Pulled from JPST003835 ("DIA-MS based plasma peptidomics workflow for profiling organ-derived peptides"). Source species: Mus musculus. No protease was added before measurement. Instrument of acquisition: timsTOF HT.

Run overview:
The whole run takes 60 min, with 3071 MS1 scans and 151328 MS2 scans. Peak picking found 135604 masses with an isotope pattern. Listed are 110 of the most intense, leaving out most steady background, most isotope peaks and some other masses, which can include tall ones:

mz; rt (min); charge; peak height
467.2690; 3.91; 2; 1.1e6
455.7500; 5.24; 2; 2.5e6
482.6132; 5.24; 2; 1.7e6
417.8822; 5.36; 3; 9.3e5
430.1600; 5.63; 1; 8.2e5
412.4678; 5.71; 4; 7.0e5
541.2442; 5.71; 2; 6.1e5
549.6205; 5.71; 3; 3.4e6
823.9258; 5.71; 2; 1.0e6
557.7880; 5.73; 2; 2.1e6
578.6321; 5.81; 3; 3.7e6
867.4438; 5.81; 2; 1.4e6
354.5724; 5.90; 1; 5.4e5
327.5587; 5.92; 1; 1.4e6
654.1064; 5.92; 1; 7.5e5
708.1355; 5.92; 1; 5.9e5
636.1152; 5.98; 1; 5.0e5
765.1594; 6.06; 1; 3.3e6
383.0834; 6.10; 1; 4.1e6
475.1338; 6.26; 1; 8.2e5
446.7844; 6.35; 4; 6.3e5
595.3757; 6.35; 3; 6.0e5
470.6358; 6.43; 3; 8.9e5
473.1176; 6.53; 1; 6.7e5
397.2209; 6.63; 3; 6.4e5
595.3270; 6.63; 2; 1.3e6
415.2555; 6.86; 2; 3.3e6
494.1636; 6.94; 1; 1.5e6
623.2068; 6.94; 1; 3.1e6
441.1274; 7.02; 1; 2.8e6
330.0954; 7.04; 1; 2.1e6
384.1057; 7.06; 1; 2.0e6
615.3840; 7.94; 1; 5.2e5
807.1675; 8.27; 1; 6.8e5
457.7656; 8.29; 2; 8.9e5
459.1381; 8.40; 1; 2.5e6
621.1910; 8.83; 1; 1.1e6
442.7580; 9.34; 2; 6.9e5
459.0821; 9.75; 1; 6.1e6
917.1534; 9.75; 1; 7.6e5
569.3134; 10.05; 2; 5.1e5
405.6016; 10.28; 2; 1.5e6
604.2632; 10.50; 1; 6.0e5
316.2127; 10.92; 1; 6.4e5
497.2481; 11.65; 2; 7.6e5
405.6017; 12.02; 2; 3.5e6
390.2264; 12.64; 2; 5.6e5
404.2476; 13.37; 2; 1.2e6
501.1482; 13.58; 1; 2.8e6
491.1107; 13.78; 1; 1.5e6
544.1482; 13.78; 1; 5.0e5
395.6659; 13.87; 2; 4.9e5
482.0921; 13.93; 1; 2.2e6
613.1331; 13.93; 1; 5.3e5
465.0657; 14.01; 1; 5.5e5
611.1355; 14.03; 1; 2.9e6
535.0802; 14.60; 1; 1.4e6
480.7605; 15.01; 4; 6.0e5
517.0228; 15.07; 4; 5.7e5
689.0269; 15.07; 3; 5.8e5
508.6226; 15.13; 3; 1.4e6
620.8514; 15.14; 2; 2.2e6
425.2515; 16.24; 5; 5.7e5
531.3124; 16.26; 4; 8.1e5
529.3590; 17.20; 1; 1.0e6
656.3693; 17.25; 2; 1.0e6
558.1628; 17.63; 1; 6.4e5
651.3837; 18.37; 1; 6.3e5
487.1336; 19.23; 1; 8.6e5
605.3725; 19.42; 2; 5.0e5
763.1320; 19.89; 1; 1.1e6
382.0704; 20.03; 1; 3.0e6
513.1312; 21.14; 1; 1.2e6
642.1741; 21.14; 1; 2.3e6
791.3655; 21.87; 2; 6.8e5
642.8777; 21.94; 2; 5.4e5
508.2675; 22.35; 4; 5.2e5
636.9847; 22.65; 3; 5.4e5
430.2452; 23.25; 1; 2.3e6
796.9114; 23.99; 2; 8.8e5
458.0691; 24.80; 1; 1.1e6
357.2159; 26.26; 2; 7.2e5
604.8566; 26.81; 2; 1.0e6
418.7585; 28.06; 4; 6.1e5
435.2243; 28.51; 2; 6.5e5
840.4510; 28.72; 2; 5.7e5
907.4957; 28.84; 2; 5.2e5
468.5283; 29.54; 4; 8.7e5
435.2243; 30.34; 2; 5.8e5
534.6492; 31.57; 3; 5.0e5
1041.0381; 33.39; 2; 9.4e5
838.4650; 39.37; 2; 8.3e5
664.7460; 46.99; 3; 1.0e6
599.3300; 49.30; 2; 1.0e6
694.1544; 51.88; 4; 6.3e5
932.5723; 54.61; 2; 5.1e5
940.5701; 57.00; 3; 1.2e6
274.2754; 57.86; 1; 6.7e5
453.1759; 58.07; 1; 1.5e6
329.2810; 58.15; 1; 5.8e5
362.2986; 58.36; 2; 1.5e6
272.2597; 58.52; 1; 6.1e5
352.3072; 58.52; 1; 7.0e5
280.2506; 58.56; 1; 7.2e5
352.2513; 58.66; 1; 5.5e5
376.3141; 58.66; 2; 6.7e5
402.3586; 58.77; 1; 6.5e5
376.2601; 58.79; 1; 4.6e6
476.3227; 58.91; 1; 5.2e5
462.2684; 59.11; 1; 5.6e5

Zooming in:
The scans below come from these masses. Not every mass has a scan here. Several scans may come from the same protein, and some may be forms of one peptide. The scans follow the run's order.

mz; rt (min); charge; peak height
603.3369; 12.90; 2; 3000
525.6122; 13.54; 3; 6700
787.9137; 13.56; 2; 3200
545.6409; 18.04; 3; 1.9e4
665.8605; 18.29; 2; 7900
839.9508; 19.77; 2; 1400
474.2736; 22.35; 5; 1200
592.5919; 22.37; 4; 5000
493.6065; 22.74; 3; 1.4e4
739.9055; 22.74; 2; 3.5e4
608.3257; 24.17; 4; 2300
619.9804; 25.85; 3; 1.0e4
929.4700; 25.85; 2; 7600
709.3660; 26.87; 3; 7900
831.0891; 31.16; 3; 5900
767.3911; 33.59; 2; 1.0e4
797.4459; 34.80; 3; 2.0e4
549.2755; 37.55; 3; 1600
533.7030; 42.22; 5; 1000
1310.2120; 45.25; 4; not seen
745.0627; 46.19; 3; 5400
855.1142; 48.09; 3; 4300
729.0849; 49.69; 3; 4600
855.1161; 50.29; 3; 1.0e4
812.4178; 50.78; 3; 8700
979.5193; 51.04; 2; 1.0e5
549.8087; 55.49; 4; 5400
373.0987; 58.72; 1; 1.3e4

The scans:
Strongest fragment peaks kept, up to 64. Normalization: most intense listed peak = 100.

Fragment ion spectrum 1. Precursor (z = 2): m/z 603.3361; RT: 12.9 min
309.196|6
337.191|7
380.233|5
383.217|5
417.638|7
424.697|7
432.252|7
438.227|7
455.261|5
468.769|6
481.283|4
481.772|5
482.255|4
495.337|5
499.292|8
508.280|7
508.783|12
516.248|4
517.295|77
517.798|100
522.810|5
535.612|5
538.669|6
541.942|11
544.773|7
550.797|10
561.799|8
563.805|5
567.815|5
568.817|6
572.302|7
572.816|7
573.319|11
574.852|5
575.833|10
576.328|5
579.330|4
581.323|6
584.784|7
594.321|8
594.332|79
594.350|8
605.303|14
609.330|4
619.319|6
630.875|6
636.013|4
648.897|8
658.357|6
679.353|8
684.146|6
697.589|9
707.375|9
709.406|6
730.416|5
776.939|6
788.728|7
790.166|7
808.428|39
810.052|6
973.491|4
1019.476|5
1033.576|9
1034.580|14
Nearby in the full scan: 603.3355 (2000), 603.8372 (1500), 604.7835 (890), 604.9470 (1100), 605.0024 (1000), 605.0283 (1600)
Rank 1: ATPKTQFSGLR (prob. 0.99)
From: Lysosomal alpha-mannosidase (Man2b1, O09159)
Matched peaks: 517.80 [y9 2+ iso1], 594.33 [prec-H2O 2+], 517.30 [y9 2+], 808.43 [y7], 508.78 [y9-NH3 2+], 707.38 [y6], 1033.58 [y9], 499.29 [b5], 508.28 [y9-H2O 2+], 432.25 [y4], 468.77 [y8 2+], 380.23 [b4-H2O], 567.82 [y10 2+], 455.26 [internal PKTQ], 579.33 [y5], 481.28 [b5-H2O], 482.26 [b5-NH3], 609.33 [b6-H2O]

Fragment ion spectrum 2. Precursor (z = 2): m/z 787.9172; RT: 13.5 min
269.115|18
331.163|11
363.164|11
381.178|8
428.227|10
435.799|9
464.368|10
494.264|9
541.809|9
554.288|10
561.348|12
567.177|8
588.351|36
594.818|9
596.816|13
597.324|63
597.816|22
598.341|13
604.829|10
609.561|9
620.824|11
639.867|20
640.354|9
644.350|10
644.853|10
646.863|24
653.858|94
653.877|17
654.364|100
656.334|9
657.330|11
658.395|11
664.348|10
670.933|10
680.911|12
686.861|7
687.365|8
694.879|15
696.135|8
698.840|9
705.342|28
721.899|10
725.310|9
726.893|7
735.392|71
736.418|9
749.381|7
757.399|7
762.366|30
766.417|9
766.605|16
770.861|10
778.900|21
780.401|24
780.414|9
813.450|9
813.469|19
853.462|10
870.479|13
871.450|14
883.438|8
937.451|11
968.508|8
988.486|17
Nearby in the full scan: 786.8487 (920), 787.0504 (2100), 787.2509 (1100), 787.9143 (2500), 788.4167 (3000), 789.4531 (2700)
Rank 1: TTRKTPQGPPEIYS (prob. 0.99)
From: Protein CDV3 (Cdv3, Q4VAA2)
Matched peaks: 654.36 [b12 2+ iso1], 653.86 [b12 2+], 735.39 [b13 2+], 597.32 [b11 2+], 588.35 [b5], 762.37 [y7], 705.34 [y6], 778.90 [prec-H2O 2+], 269.12 [y2], 870.48 [b8], 853.46 [b8-NH3], 644.85 [b12-H2O 2+], 813.45 [b7], 381.18 [internal GPPE], 687.37 [y12 2+ iso1], 686.86 [y12 2+]

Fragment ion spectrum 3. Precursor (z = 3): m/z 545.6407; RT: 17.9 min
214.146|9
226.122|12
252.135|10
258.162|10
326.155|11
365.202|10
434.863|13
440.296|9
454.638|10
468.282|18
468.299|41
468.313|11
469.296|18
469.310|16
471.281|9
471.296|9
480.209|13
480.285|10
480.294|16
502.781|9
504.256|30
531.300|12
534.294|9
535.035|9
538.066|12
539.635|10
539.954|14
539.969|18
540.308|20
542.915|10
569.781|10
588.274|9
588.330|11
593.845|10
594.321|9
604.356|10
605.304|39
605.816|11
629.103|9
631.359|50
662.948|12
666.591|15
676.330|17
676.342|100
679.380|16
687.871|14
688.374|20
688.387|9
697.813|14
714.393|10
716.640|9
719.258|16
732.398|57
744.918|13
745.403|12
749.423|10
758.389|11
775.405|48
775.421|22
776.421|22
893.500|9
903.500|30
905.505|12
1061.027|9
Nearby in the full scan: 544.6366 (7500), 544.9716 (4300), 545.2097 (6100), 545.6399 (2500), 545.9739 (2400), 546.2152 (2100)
Rank 1: RTPLYTKVATWGNK (prob. 0.99)
From: Glutathione S-transferase Mu 4 (Gstm4, Q8R5I6)
Matched peaks: 676.34 [y6], 732.40 [b6], 631.36 [b5], 775.41 [y7], 468.30 [b4], 605.30 [y5], 504.26 [y4], 903.50 [y8], 540.31 [prec-NH3 3+ iso1], 688.37 [b12 2+ iso1], 539.97 [prec-NH3 3+], 679.38 [b12-NH3 2+], 687.87 [b12 2+], 758.39 [y7-NH3], 480.29 [b8 2+], 539.64 [prec-H2O 3+], 714.39 [b6-H2O], 588.27 [y5-NH3], 440.30 [a4], 502.78 [y9 2+], 471.28 [b8-H2O 2+]

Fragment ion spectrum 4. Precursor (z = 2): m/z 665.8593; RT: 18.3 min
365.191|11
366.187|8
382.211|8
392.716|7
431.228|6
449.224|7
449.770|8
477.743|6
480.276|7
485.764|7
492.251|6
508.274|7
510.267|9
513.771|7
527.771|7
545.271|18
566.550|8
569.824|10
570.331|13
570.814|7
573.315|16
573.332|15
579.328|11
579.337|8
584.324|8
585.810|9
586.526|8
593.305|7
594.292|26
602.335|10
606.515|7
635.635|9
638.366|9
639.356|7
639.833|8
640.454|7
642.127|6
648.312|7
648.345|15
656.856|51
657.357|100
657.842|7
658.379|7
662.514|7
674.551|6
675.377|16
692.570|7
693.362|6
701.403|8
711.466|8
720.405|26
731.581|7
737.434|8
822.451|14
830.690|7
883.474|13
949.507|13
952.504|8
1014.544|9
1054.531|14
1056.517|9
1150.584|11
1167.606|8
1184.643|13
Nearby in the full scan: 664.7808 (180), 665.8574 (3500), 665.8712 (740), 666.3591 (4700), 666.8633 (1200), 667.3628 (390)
Rank 1: QGPVQKVYNGLQ (prob. 0.99)
From: DnaJ homolog subfamily B member 11 (Dnajb11, Q99KV1)
Matched peaks: 656.86 [prec-H2O 2+], 720.41 [b7-NH3], 594.29 [y5], 1054.53 [b10-NH3], 883.47 [b8-NH3], 949.51 [y8], 1184.64 [b11], 1014.54 [b9], 510.27 [b5], 638.37 [b6], 382.21 [b4], 737.43 [b7], 527.77 [b10-NH3 2+], 693.36 [y6], 431.23 [y4]

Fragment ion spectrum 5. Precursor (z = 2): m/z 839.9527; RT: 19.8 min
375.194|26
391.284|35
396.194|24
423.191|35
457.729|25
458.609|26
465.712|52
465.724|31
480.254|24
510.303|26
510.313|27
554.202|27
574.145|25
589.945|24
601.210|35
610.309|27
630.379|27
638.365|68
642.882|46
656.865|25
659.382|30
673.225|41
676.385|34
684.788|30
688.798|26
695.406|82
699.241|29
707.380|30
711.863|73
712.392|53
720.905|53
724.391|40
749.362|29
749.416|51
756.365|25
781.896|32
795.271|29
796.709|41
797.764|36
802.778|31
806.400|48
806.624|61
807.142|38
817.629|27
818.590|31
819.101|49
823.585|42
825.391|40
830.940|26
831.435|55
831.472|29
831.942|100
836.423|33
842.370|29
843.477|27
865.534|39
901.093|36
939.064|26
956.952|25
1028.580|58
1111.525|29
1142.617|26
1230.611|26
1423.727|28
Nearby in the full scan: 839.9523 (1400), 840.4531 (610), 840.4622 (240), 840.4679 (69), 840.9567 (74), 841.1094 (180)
Rank 1: KQGPVQKVYNGLQGY (prob. 0.99)
From: DnaJ homolog subfamily B member 11 (Dnajb11, Q99KV1)
Matched peaks: 831.94 [prec-NH3 2+ iso1], 711.86 [y13 2+], 638.37 [b6], 1028.58 [b9], 831.44 [prec-NH3 2+], 712.39 [b13-NH3 2+], 720.91 [b13 2+], 749.42 [b14 2+], 865.53 [b8], 1142.62 [b10], 830.94 [prec-H2O 2+], 510.30 [b5], 656.87 [b12 2+], 480.25 [y4]

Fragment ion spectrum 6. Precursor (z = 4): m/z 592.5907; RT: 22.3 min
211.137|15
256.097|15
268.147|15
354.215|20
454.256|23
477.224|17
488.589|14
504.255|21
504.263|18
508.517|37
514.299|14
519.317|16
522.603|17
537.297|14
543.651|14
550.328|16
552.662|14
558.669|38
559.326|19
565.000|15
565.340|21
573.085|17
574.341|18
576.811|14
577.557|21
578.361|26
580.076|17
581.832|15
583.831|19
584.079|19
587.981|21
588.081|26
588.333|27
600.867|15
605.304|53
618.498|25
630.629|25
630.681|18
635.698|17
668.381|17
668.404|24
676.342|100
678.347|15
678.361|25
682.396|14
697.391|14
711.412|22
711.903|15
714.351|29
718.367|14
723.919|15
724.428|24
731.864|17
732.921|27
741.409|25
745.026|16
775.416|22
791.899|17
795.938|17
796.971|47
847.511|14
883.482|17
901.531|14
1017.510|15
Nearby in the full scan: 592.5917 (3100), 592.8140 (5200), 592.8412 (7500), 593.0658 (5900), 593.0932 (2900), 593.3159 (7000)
Against scan 3, the neutral mass is about 732.43 Da heavier. Recurring here: that scan's y4, y5, y6 and y7.
Rank 1: KTSRFLRTPLYTKVATWGNK (prob. 0.90)
From: Glutathione S-transferase Mu 4 (Gstm4, Q8R5I6)
Matched peaks: 676.34 [y6], 605.30 [y5], 796.97 [b13 2+], 588.33 [prec-NH3 4+], 732.92 [b12 2+], 588.08 [prec-H2O 4+], 775.42 [y7], 504.26 [y4], 723.92 [b12-H2O 2+], 600.87 [b10 2+], 682.40 [b11 2+]

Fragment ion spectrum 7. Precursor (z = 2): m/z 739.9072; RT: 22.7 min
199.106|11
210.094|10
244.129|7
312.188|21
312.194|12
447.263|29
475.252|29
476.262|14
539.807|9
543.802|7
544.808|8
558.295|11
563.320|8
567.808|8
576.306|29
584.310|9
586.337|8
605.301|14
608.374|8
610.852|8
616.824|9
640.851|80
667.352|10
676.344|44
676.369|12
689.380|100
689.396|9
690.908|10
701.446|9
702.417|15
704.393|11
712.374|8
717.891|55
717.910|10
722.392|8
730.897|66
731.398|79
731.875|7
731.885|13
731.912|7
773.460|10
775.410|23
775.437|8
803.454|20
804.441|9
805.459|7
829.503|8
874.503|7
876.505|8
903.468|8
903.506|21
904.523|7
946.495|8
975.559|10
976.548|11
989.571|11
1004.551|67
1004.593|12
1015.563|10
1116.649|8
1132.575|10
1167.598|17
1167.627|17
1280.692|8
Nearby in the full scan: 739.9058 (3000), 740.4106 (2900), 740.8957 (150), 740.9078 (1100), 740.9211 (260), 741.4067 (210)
Compared with scan 3, this peptide measures about 156.10 Da lighter. Shared peaks include that scan's y5, y6, y7 and y8. Moved by the same mass: that scan's b4 to 312.19 (b3 here), b5 to 475.25 (b4 here), b6 to 576.31 (b5 here).
Rank 1: TPLYTKVATWGNK (prob. 0.99)
From: Glutathione S-transferase Mu 4 (Gstm4, Q8R5I6)
Matched peaks: 689.38 [y12 2+], 640.85 [y11 2+], 731.40 [prec-NH3 2+], 1004.55 [y9], 730.90 [prec-H2O 2+], 676.34 [y6], 576.31 [b5], 447.26 [a4], 475.25 [b4], 775.41 [y7], 903.51 [y8], 803.45 [b7], 1167.63 [y10], 702.42 [internal PLYTKV], 605.30 [y5], 312.19 [b3], 704.39 [b6], 558.30 [b5-H2O], 199.11 [b2], 975.56 [b9], 584.31 [y10 2+], 1280.69 [y11], 244.13 [y2-NH3], 874.50 [b8]

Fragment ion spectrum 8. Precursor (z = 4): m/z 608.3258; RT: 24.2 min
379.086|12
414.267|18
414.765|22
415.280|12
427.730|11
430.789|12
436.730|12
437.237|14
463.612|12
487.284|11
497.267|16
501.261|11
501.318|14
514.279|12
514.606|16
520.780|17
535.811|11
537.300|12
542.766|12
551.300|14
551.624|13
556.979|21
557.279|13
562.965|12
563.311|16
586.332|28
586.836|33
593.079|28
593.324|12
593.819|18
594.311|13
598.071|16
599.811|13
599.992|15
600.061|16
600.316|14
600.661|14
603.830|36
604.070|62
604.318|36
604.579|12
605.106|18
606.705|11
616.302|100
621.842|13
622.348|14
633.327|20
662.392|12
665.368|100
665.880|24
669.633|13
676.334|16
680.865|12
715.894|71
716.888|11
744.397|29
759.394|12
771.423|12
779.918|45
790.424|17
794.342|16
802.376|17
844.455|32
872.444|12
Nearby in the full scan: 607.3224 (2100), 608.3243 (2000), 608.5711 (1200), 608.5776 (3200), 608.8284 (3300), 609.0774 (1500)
Rank 1: SRWWKQQTSATQDAVRNLVR (prob. 0.99)
From: Lysosomal alpha-mannosidase (Man2b1, O09159)
Matched peaks: 665.37 [y12 2+], 616.30 [b4], 715.89 [y13 2+], 604.07 [prec-NH3 4+], 779.92 [y14 2+], 603.83 [prec-H2O 4+], 604.32 [prec-NH3 4+ iso1], 586.84 [y10 2+ iso1], 844.46 [a6], 744.40 [b5], 586.33 [y10 2+], 414.27 [y7 2+], 802.38 [b13 2+], 501.32 [y4], 622.35 [y11 2+ iso1], 621.84 [y11 2+], 436.73 [b6 2+], 542.77 [b8-NH3 2+], 562.97 [y15 3+], 872.44 [b6], 501.26 [internal WWK], 535.81 [y9 2+], 427.73 [b6-H2O 2+]

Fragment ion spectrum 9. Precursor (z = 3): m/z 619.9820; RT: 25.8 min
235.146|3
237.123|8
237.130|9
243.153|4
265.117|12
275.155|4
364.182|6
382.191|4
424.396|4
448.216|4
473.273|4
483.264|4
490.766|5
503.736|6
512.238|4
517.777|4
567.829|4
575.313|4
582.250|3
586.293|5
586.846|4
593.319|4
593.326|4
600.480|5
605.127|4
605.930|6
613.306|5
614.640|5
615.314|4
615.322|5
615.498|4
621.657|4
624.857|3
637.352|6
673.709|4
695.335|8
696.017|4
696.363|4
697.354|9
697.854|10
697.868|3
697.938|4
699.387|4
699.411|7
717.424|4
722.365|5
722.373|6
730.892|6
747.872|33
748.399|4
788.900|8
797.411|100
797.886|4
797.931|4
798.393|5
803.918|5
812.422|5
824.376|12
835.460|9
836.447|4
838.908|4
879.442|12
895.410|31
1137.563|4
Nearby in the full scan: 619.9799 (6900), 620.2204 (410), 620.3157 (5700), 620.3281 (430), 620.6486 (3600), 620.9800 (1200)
Rank 1: TYVTKELQAEIRYED (prob. 0.99)
From: Protein C19orf12 homolog (Q8WUR0)
Matched peaks: 797.41 [y13 2+], 747.87 [y12 2+], 895.41 [y7], 824.38 [y6], 265.12 [b2], 697.85 [y11 2+ iso1], 697.35 [y11 2+], 835.46 [b7], 788.90 [y13-NH3 2+], 237.12 [a2], 695.34 [y5], 722.37 [b6], 364.18 [b3], 503.74 [y8-NH3 2+], 586.29 [y14 3+], 517.78 [b9 2+], 575.31 [b5-H2O], 448.22 [y7 2+], 512.24 [y8 2+], 593.33 [b5], 582.25 [y4]

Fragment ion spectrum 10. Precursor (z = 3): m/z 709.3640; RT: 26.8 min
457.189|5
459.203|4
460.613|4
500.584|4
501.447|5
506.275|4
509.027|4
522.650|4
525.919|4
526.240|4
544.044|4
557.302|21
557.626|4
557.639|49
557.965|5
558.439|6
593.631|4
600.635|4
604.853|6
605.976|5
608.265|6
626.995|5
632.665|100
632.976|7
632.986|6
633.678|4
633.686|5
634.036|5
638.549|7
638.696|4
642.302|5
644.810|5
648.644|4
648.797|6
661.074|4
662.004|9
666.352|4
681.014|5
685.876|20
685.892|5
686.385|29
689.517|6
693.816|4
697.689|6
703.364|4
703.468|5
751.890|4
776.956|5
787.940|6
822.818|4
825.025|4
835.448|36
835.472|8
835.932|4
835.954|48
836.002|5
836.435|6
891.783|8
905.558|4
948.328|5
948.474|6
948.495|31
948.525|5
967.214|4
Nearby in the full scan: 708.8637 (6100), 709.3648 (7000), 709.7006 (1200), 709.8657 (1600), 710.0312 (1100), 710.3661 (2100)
Rank 1: ETPEPAMPSGVYRPPGARLT (prob. 0.60)
From: Protein CDV3 (Cdv3, Q4VAA2), if the peptide is right
Matched peaks: 632.67 [y18 3+], 835.95 [y16 2+ iso1], 835.45 [y16 2+], 948.50 [y18 2+], 685.88 [y13 2+], 457.19 [b4], 703.36 [prec-H2O 3+], 666.35 [y19 3+]

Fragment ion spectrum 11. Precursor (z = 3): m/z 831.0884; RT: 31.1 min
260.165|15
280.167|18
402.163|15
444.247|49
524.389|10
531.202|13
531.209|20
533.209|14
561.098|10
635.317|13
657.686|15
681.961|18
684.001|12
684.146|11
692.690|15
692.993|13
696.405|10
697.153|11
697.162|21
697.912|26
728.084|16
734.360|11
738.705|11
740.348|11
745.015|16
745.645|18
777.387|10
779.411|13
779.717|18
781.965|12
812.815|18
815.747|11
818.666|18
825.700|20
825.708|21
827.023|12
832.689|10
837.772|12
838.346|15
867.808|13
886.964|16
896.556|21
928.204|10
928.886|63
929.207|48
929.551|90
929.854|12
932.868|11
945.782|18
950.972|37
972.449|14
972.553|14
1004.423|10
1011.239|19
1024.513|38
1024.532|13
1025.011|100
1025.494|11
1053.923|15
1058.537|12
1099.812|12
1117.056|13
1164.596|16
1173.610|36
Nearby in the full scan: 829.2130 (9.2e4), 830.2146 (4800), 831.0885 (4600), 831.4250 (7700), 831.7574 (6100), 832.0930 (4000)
Rank 1: TTRKTPQGPPEIYSDTQFPSLQ (prob. 0.60)
From: Protein CDV3 (Cdv3, Q4VAA2), if the peptide is right
Matched peaks: 444.25 [y4], 1024.51 [b18 2+], 950.97 [b17 2+], 1164.60 [b21-NH3 2+], 260.17 [y2]

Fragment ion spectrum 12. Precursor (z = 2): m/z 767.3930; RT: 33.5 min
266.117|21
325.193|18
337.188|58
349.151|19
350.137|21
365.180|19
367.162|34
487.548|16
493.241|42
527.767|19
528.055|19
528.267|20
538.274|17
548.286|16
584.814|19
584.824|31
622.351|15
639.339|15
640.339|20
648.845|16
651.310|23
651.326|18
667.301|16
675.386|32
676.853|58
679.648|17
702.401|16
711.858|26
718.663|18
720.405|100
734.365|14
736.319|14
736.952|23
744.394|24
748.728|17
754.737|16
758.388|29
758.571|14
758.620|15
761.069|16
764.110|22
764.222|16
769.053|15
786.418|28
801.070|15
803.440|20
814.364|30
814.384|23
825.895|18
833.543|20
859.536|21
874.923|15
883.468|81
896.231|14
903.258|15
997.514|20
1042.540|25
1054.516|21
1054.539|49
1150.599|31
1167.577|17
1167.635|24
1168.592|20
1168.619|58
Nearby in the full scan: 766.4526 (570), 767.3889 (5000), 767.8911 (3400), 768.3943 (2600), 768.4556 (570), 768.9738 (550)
Against scan 5, this peptide measures about 145.12 Da lighter. Shifted by that mass: that scan's b5 to 365.18 (b4 here), b6 to 493.24 (b5 here), b8 to 720.41 (b7 here), b9 to 883.47 (b8 here), b10 to 997.51 (b9 here).
Rank 1: (-17.03)-QGPVQKVYNGLQGY (prob. 0.99)
From: DnaJ homolog subfamily B member 11 (Dnajb11, Q99KV1)
Matched peaks: 720.41 [b7], 883.47 [b8], 337.19 [a4], 676.85 [b13 2+], 1054.54 [b10], 493.24 [b5], 367.16 [y3], 1150.60 [b11-NH3], 814.36 [y7], 758.39 [prec-H2O 2+], 1167.64 [b11], 651.31 [y6], 350.14 [y3-NH3], 266.12 [b3], 528.27 [b10 2+ iso1], 997.51 [b9], 365.18 [b4], 349.15 [y3-H2O], 527.77 [b10 2+], 702.40 [b7-H2O], 639.34 [b12-H2O 2+]

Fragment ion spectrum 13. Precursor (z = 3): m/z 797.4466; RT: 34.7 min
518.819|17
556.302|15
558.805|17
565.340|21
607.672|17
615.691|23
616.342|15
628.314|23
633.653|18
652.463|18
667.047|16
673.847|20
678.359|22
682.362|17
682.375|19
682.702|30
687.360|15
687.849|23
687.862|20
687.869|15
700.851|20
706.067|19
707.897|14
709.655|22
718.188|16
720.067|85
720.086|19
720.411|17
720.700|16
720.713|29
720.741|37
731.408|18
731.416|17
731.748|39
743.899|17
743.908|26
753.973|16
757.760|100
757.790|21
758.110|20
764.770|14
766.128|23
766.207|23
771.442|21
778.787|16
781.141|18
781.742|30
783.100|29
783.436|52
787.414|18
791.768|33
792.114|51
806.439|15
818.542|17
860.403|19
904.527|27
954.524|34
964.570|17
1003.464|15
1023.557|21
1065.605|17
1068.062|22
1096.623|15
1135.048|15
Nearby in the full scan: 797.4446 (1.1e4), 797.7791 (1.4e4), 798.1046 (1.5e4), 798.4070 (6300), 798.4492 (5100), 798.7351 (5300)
Rank 1: TPKTQFSGLRQELPPQVHLLT (prob. 0.90)
From: Lysosomal alpha-mannosidase (Man2b1, O09159)
Matched peaks: 783.44 [b14-H2O 2+], 731.75 [y19 3+ iso1], 954.52 [b17 2+], 791.77 [prec-NH3 3+], 904.53 [y8], 743.91 [b13 2+], 678.36 [b12-H2O 2+], 1023.56 [y18-H2O 2+], 687.86 [b12 2+ iso1], 731.42 [y19 3+], 558.81 [b10 2+], 556.30 [b5], 687.36 [b12 2+], 1096.62 [y19 2+]

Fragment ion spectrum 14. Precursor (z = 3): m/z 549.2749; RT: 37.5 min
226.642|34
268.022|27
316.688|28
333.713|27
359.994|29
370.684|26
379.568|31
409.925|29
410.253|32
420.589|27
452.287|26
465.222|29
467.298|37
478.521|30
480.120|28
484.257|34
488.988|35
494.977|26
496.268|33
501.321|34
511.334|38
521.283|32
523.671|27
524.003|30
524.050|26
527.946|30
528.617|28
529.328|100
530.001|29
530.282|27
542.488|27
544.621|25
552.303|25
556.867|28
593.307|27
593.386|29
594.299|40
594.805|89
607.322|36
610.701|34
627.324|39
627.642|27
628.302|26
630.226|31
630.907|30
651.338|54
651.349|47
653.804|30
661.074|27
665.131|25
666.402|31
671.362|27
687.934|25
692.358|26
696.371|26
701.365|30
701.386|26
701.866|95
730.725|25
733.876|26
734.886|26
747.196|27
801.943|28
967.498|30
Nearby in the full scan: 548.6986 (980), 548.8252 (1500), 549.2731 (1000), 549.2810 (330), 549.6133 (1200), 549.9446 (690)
Rank 1: PM(+15.99)TLGYWDIRGLAH (prob. 0.90)
From: Glutathione S-transferase Mu 4 (Gstm4, Q8R5I6) (or a close relative)
Matched peaks: 594.30 [y10 2+], 484.26 [y8 2+], 666.40 [y6], 701.37 [y12 2+], 692.36 [y12-H2O 2+]

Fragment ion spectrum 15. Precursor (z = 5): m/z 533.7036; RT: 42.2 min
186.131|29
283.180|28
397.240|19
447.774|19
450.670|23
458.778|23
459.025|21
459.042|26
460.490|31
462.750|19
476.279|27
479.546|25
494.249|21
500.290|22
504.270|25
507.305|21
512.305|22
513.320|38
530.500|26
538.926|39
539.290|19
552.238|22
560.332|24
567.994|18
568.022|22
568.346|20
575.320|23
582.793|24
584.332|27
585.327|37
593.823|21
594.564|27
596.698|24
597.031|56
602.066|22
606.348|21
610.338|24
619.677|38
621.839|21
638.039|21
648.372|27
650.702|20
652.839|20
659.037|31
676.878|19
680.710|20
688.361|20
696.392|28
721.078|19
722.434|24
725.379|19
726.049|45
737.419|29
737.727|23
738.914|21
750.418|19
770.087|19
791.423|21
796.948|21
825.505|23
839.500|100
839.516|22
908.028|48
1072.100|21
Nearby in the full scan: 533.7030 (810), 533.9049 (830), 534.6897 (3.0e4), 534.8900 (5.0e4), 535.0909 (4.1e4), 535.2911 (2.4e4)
Rank 1: LARWGPKMLLLRLEHQFALKED (prob. 0.60)
From: Lysosomal alpha-mannosidase (Man2b1, O09159), if the peptide is right
Matched peaks: 839.50 [b14 2+], 908.03 [b15 2+], 584.33 [b5], 648.37 [b16 3+], 504.27 [y4], 494.25 [y8 2+], 1072.10 [b18-H2O 2+], 721.08 [b18 3+]

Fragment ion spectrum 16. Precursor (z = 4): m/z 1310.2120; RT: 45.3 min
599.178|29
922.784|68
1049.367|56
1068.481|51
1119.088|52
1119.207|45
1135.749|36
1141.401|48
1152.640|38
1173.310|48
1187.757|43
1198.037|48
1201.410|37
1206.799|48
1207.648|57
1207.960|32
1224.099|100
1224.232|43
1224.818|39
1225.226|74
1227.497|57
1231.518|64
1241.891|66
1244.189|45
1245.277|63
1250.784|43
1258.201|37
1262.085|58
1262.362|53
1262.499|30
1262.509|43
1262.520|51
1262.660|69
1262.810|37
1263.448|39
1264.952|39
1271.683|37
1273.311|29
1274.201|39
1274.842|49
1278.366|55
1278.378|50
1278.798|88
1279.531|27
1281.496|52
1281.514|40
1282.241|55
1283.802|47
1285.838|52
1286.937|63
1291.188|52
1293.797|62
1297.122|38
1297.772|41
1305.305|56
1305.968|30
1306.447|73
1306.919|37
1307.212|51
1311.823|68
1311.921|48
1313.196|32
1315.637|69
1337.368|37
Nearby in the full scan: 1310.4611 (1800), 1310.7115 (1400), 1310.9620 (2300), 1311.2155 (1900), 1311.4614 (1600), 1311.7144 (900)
Rank 1: none found

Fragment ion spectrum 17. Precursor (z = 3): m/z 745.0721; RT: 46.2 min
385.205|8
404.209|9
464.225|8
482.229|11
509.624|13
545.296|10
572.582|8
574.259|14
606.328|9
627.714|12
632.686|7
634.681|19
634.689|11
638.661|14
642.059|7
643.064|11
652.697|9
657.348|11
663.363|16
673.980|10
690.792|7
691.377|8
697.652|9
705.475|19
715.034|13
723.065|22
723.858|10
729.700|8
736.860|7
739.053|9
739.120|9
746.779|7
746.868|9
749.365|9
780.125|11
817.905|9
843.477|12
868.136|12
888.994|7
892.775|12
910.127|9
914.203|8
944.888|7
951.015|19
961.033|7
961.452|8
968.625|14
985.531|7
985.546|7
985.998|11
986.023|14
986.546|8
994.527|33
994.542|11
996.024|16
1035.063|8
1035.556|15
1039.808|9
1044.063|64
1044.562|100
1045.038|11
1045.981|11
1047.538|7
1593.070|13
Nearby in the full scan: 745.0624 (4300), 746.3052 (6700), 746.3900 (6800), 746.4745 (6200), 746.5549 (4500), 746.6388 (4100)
Rank 1: DPTSVTLKPMEIRTFLASVQ (prob. 0.60)
From: Lysosomal alpha-mannosidase (Man2b1, O09159), if the peptide is right
Matched peaks: 1044.56 [b19 2+ iso1], 1044.06 [b19 2+], 994.53 [b18 2+], 951.02 [b17 2+], 1035.56 [b19-NH3 2+], 986.02 [b18-NH3 2+], 482.23 [b5-H2O], 739.05 [prec-H2O 3+], 404.21 [y4], 385.21 [internal PTSV], 1035.06 [b19-H2O 2+], 985.53 [b18-H2O 2+]

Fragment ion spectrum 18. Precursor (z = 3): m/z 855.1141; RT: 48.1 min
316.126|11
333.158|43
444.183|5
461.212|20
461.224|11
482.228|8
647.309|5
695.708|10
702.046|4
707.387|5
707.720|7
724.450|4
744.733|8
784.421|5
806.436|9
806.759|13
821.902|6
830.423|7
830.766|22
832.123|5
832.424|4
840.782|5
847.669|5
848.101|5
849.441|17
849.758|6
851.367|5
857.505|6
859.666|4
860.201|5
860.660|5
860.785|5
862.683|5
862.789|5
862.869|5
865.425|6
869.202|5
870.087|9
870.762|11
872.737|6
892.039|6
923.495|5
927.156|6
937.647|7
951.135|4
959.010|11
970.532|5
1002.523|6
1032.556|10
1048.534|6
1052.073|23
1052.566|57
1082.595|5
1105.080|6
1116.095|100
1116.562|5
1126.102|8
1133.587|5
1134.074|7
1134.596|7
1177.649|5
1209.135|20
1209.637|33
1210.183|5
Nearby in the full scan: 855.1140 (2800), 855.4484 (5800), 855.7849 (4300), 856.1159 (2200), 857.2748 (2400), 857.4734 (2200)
Rank 1: DPTSVTLKPM(+15.99)EIRTFLASVQWQ (prob. 0.90)
From: Lysosomal alpha-mannosidase (Man2b1, O09159)
Matched peaks: 1116.10 [b20 2+], 1052.57 [b19 2+ iso1], 333.16 [y2], 1209.64 [b21 2+ iso1], 1052.07 [b19 2+], 1209.14 [b21 2+], 461.21 [y3], 849.44 [prec-NH3 3+], 959.01 [b17 2+], 316.13 [y2-NH3], 1032.56 [y17 2+], 482.23 [b5-H2O], 1002.52 [b18 2+], 647.31 [y5], 923.50 [b16 2+], 444.18 [y3-NH3], 784.42 [b14-H2O 2+]

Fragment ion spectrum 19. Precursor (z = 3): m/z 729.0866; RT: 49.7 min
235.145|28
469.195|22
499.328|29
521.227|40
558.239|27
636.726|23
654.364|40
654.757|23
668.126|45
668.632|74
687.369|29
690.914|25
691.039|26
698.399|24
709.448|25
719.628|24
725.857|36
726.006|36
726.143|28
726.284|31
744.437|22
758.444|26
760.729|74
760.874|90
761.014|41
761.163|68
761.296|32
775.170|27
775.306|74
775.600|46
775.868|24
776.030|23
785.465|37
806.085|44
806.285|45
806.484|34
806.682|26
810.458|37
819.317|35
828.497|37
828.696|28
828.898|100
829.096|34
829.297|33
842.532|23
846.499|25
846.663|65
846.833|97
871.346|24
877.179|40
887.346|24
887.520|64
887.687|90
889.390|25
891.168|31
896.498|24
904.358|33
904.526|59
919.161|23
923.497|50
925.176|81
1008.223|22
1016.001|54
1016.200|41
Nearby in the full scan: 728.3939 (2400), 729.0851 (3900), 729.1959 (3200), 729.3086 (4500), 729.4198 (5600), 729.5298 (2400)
Rank 1: no peptide assigned

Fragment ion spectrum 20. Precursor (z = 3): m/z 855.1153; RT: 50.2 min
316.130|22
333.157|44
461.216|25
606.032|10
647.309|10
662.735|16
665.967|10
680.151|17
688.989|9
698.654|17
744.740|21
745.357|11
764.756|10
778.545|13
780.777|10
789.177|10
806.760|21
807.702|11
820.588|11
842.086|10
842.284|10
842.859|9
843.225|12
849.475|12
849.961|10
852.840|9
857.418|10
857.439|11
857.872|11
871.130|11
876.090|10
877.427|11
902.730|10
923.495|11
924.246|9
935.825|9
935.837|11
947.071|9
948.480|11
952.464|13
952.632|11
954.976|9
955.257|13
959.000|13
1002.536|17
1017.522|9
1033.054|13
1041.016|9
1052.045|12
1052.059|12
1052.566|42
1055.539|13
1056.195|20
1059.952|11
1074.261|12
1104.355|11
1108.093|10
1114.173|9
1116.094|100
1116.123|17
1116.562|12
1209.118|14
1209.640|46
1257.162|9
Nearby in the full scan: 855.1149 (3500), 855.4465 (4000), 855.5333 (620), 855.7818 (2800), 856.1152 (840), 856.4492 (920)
Same precursor as scan 18, but 2 min later. Recurring here: that scan's b17 2+, b18 2+, b19 2+, b20 2+, b21 2+, y2, y3 and y5.
Rank 1: DPTSVTLKPM(+15.99)EIRTFLASVQWQ (prob. 0.90)
From: Lysosomal alpha-mannosidase (Man2b1, O09159)
Matched peaks: 1116.09 [b20 2+], 333.16 [y2], 461.22 [y3], 316.13 [y2-NH3], 1002.54 [b18 2+], 1209.12 [b21 2+], 959.00 [b17 2+], 1052.06 [b19 2+], 923.50 [b16 2+], 647.31 [y5]

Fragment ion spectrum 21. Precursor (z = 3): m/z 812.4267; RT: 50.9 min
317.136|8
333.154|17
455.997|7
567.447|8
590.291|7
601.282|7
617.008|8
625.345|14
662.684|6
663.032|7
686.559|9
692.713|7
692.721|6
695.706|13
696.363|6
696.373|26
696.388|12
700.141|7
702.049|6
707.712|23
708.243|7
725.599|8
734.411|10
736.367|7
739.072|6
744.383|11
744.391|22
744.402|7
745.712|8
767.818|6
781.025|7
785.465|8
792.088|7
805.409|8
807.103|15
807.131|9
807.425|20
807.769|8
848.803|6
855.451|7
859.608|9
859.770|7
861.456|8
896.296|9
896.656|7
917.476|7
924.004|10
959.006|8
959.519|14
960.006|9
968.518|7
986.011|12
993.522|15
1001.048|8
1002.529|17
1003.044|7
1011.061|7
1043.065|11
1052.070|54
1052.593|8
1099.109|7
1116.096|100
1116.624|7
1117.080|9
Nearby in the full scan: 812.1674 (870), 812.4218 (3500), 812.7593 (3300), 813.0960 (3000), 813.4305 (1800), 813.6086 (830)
Relative to scan 18, this peptide measures about 128.06 Da lighter. Recurring here: that scan's b17 2+, b18 2+, b19 2+ and b20 2+. Moved by the same mass, divided by the ion's charge: scan 18's y3 to 333.15 (y2 here), y17 2+ to 968.52 (y16 2+ here).
Rank 1: DPTSVTLKPM(+15.99)EIRTFLASVQW (prob. 0.90)
From: Lysosomal alpha-mannosidase (Man2b1, O09159)
Matched peaks: 1116.10 [b20 2+], 1052.07 [b19 2+], 333.15 [y2], 1002.53 [b18 2+], 993.52 [b18-H2O 2+], 959.52 [y16-H2O 2+], 1043.07 [b19-H2O 2+], 960.01 [y16-NH3 2+], 861.46 [y14 2+], 959.01 [b17 2+], 590.29 [y5], 968.52 [y16 2+], 601.28 [b6], 696.36 [b7-H2O]

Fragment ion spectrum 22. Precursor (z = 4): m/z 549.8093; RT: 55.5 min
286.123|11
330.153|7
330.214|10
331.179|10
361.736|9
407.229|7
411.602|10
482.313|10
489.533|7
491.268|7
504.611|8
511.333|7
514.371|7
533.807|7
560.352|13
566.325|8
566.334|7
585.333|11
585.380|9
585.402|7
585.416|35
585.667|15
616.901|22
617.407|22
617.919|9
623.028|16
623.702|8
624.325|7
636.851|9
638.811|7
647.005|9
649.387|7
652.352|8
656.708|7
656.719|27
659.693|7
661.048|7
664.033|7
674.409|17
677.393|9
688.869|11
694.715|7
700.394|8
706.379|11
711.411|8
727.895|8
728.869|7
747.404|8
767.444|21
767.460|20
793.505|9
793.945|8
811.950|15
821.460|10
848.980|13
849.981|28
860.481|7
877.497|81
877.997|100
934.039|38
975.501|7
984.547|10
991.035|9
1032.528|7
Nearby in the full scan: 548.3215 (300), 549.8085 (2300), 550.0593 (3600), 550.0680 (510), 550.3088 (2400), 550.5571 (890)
Rank 1: PMTLGYWDIRGLAHAIRLL (prob. 0.99)
From: Glutathione S-transferase Mu 4 (Gstm4, Q8R5I6) (or a close relative)
Matched peaks: 878.00 [y15 2+ iso1], 877.50 [y15 2+], 934.04 [y16 2+], 617.41 [y11 2+ iso1], 616.90 [y11 2+], 767.46 [y13 2+], 674.41 [y12 2+], 623.03 [y16 3+], 848.98 [y14 2+], 560.35 [y10 2+], 585.33 [y15 3+], 411.60 [y11 3+], 984.55 [y17 2+], 482.31 [y9 2+], 793.51 [y7], 361.74 [y6 2+], 566.33 [y14 3+], 700.39 [y18 3+], 514.37 [y4], 656.71 [y17 3+], 728.87 [b13-H2O 2+], 330.15 [b3], 585.40 [y5]

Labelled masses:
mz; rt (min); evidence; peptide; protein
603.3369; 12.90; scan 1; ATPKTQFSGLR; Man2b1
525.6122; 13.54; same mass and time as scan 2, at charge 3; TTRKTPQGPPEIYS; Cdv3
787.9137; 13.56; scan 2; TTRKTPQGPPEIYS; Cdv3
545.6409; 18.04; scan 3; RTPLYTKVATWGNK; Gstm4
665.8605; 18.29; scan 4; QGPVQKVYNGLQ; Dnajb11
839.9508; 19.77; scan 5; KQGPVQKVYNGLQGY; Dnajb11
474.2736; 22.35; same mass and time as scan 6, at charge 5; KTSRFLRTPLYTKVATWGNK; Gstm4
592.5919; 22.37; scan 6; KTSRFLRTPLYTKVATWGNK; Gstm4
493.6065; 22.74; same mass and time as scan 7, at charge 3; TPLYTKVATWGNK; Gstm4
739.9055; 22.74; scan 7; TPLYTKVATWGNK; Gstm4
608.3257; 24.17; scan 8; SRWWKQQTSATQDAVRNLVR; Man2b1
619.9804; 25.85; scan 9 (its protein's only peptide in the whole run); TYVTKELQAEIRYED; Protein C19orf12 homolog (Q8WUR0) (rests on one peptide)
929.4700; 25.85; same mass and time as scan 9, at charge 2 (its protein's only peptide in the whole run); TYVTKELQAEIRYED; Protein C19orf12 homolog (Q8WUR0) (rests on one peptide)
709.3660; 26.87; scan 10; ETPEPAMPSGVYRPPGARLT (uncertain); Cdv3, if the peptide is right
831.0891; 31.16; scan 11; TTRKTPQGPPEIYSDTQFPSLQ (uncertain); Cdv3, if the peptide is right
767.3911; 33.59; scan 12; (-17.03)-QGPVQKVYNGLQGY; Dnajb11
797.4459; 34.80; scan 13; TPKTQFSGLRQELPPQVHLLT; Man2b1
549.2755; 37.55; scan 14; PM(+15.99)TLGYWDIRGLAH; Gstm4 (or a close relative)
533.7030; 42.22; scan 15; LARWGPKMLLLRLEHQFALKED (uncertain); Man2b1, if the peptide is right
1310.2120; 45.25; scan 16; not assigned; -
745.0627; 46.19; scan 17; DPTSVTLKPMEIRTFLASVQ (uncertain); Man2b1, if the peptide is right
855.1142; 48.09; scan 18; DPTSVTLKPM(+15.99)EIRTFLASVQWQ; Man2b1
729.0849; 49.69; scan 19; not assigned; -
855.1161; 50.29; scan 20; DPTSVTLKPM(+15.99)EIRTFLASVQWQ; Man2b1
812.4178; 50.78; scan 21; DPTSVTLKPM(+15.99)EIRTFLASVQW; Man2b1
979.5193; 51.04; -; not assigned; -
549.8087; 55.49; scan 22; PMTLGYWDIRGLAHAIRLL; Gstm4 (or a close relative)
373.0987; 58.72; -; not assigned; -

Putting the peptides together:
- Scans 1, 8, 13, 18, 20 and 21: 5 peptides of Lysosomal alpha-mannosidase (Man2b1, O09159). These scans cover residues 125-144, 884-905 and 987-1008 of its 1013 residues. Scans 15 and 17 may belong here too.
- Scans 3, 6, 7, 14 and 22: 5 peptides of Glutathione S-transferase Mu 4 (Gstm4, Q8R5I6). These scans cover residues 2-20 and 199-218 of its 218 residues. 2 of the peptides could also come from a close relative.
- Scans 4, 5 and 12: 3 peptides of DnaJ homolog subfamily B member 11 (Dnajb11, Q99KV1). These scans cover residues 344-358 of its 358 residues.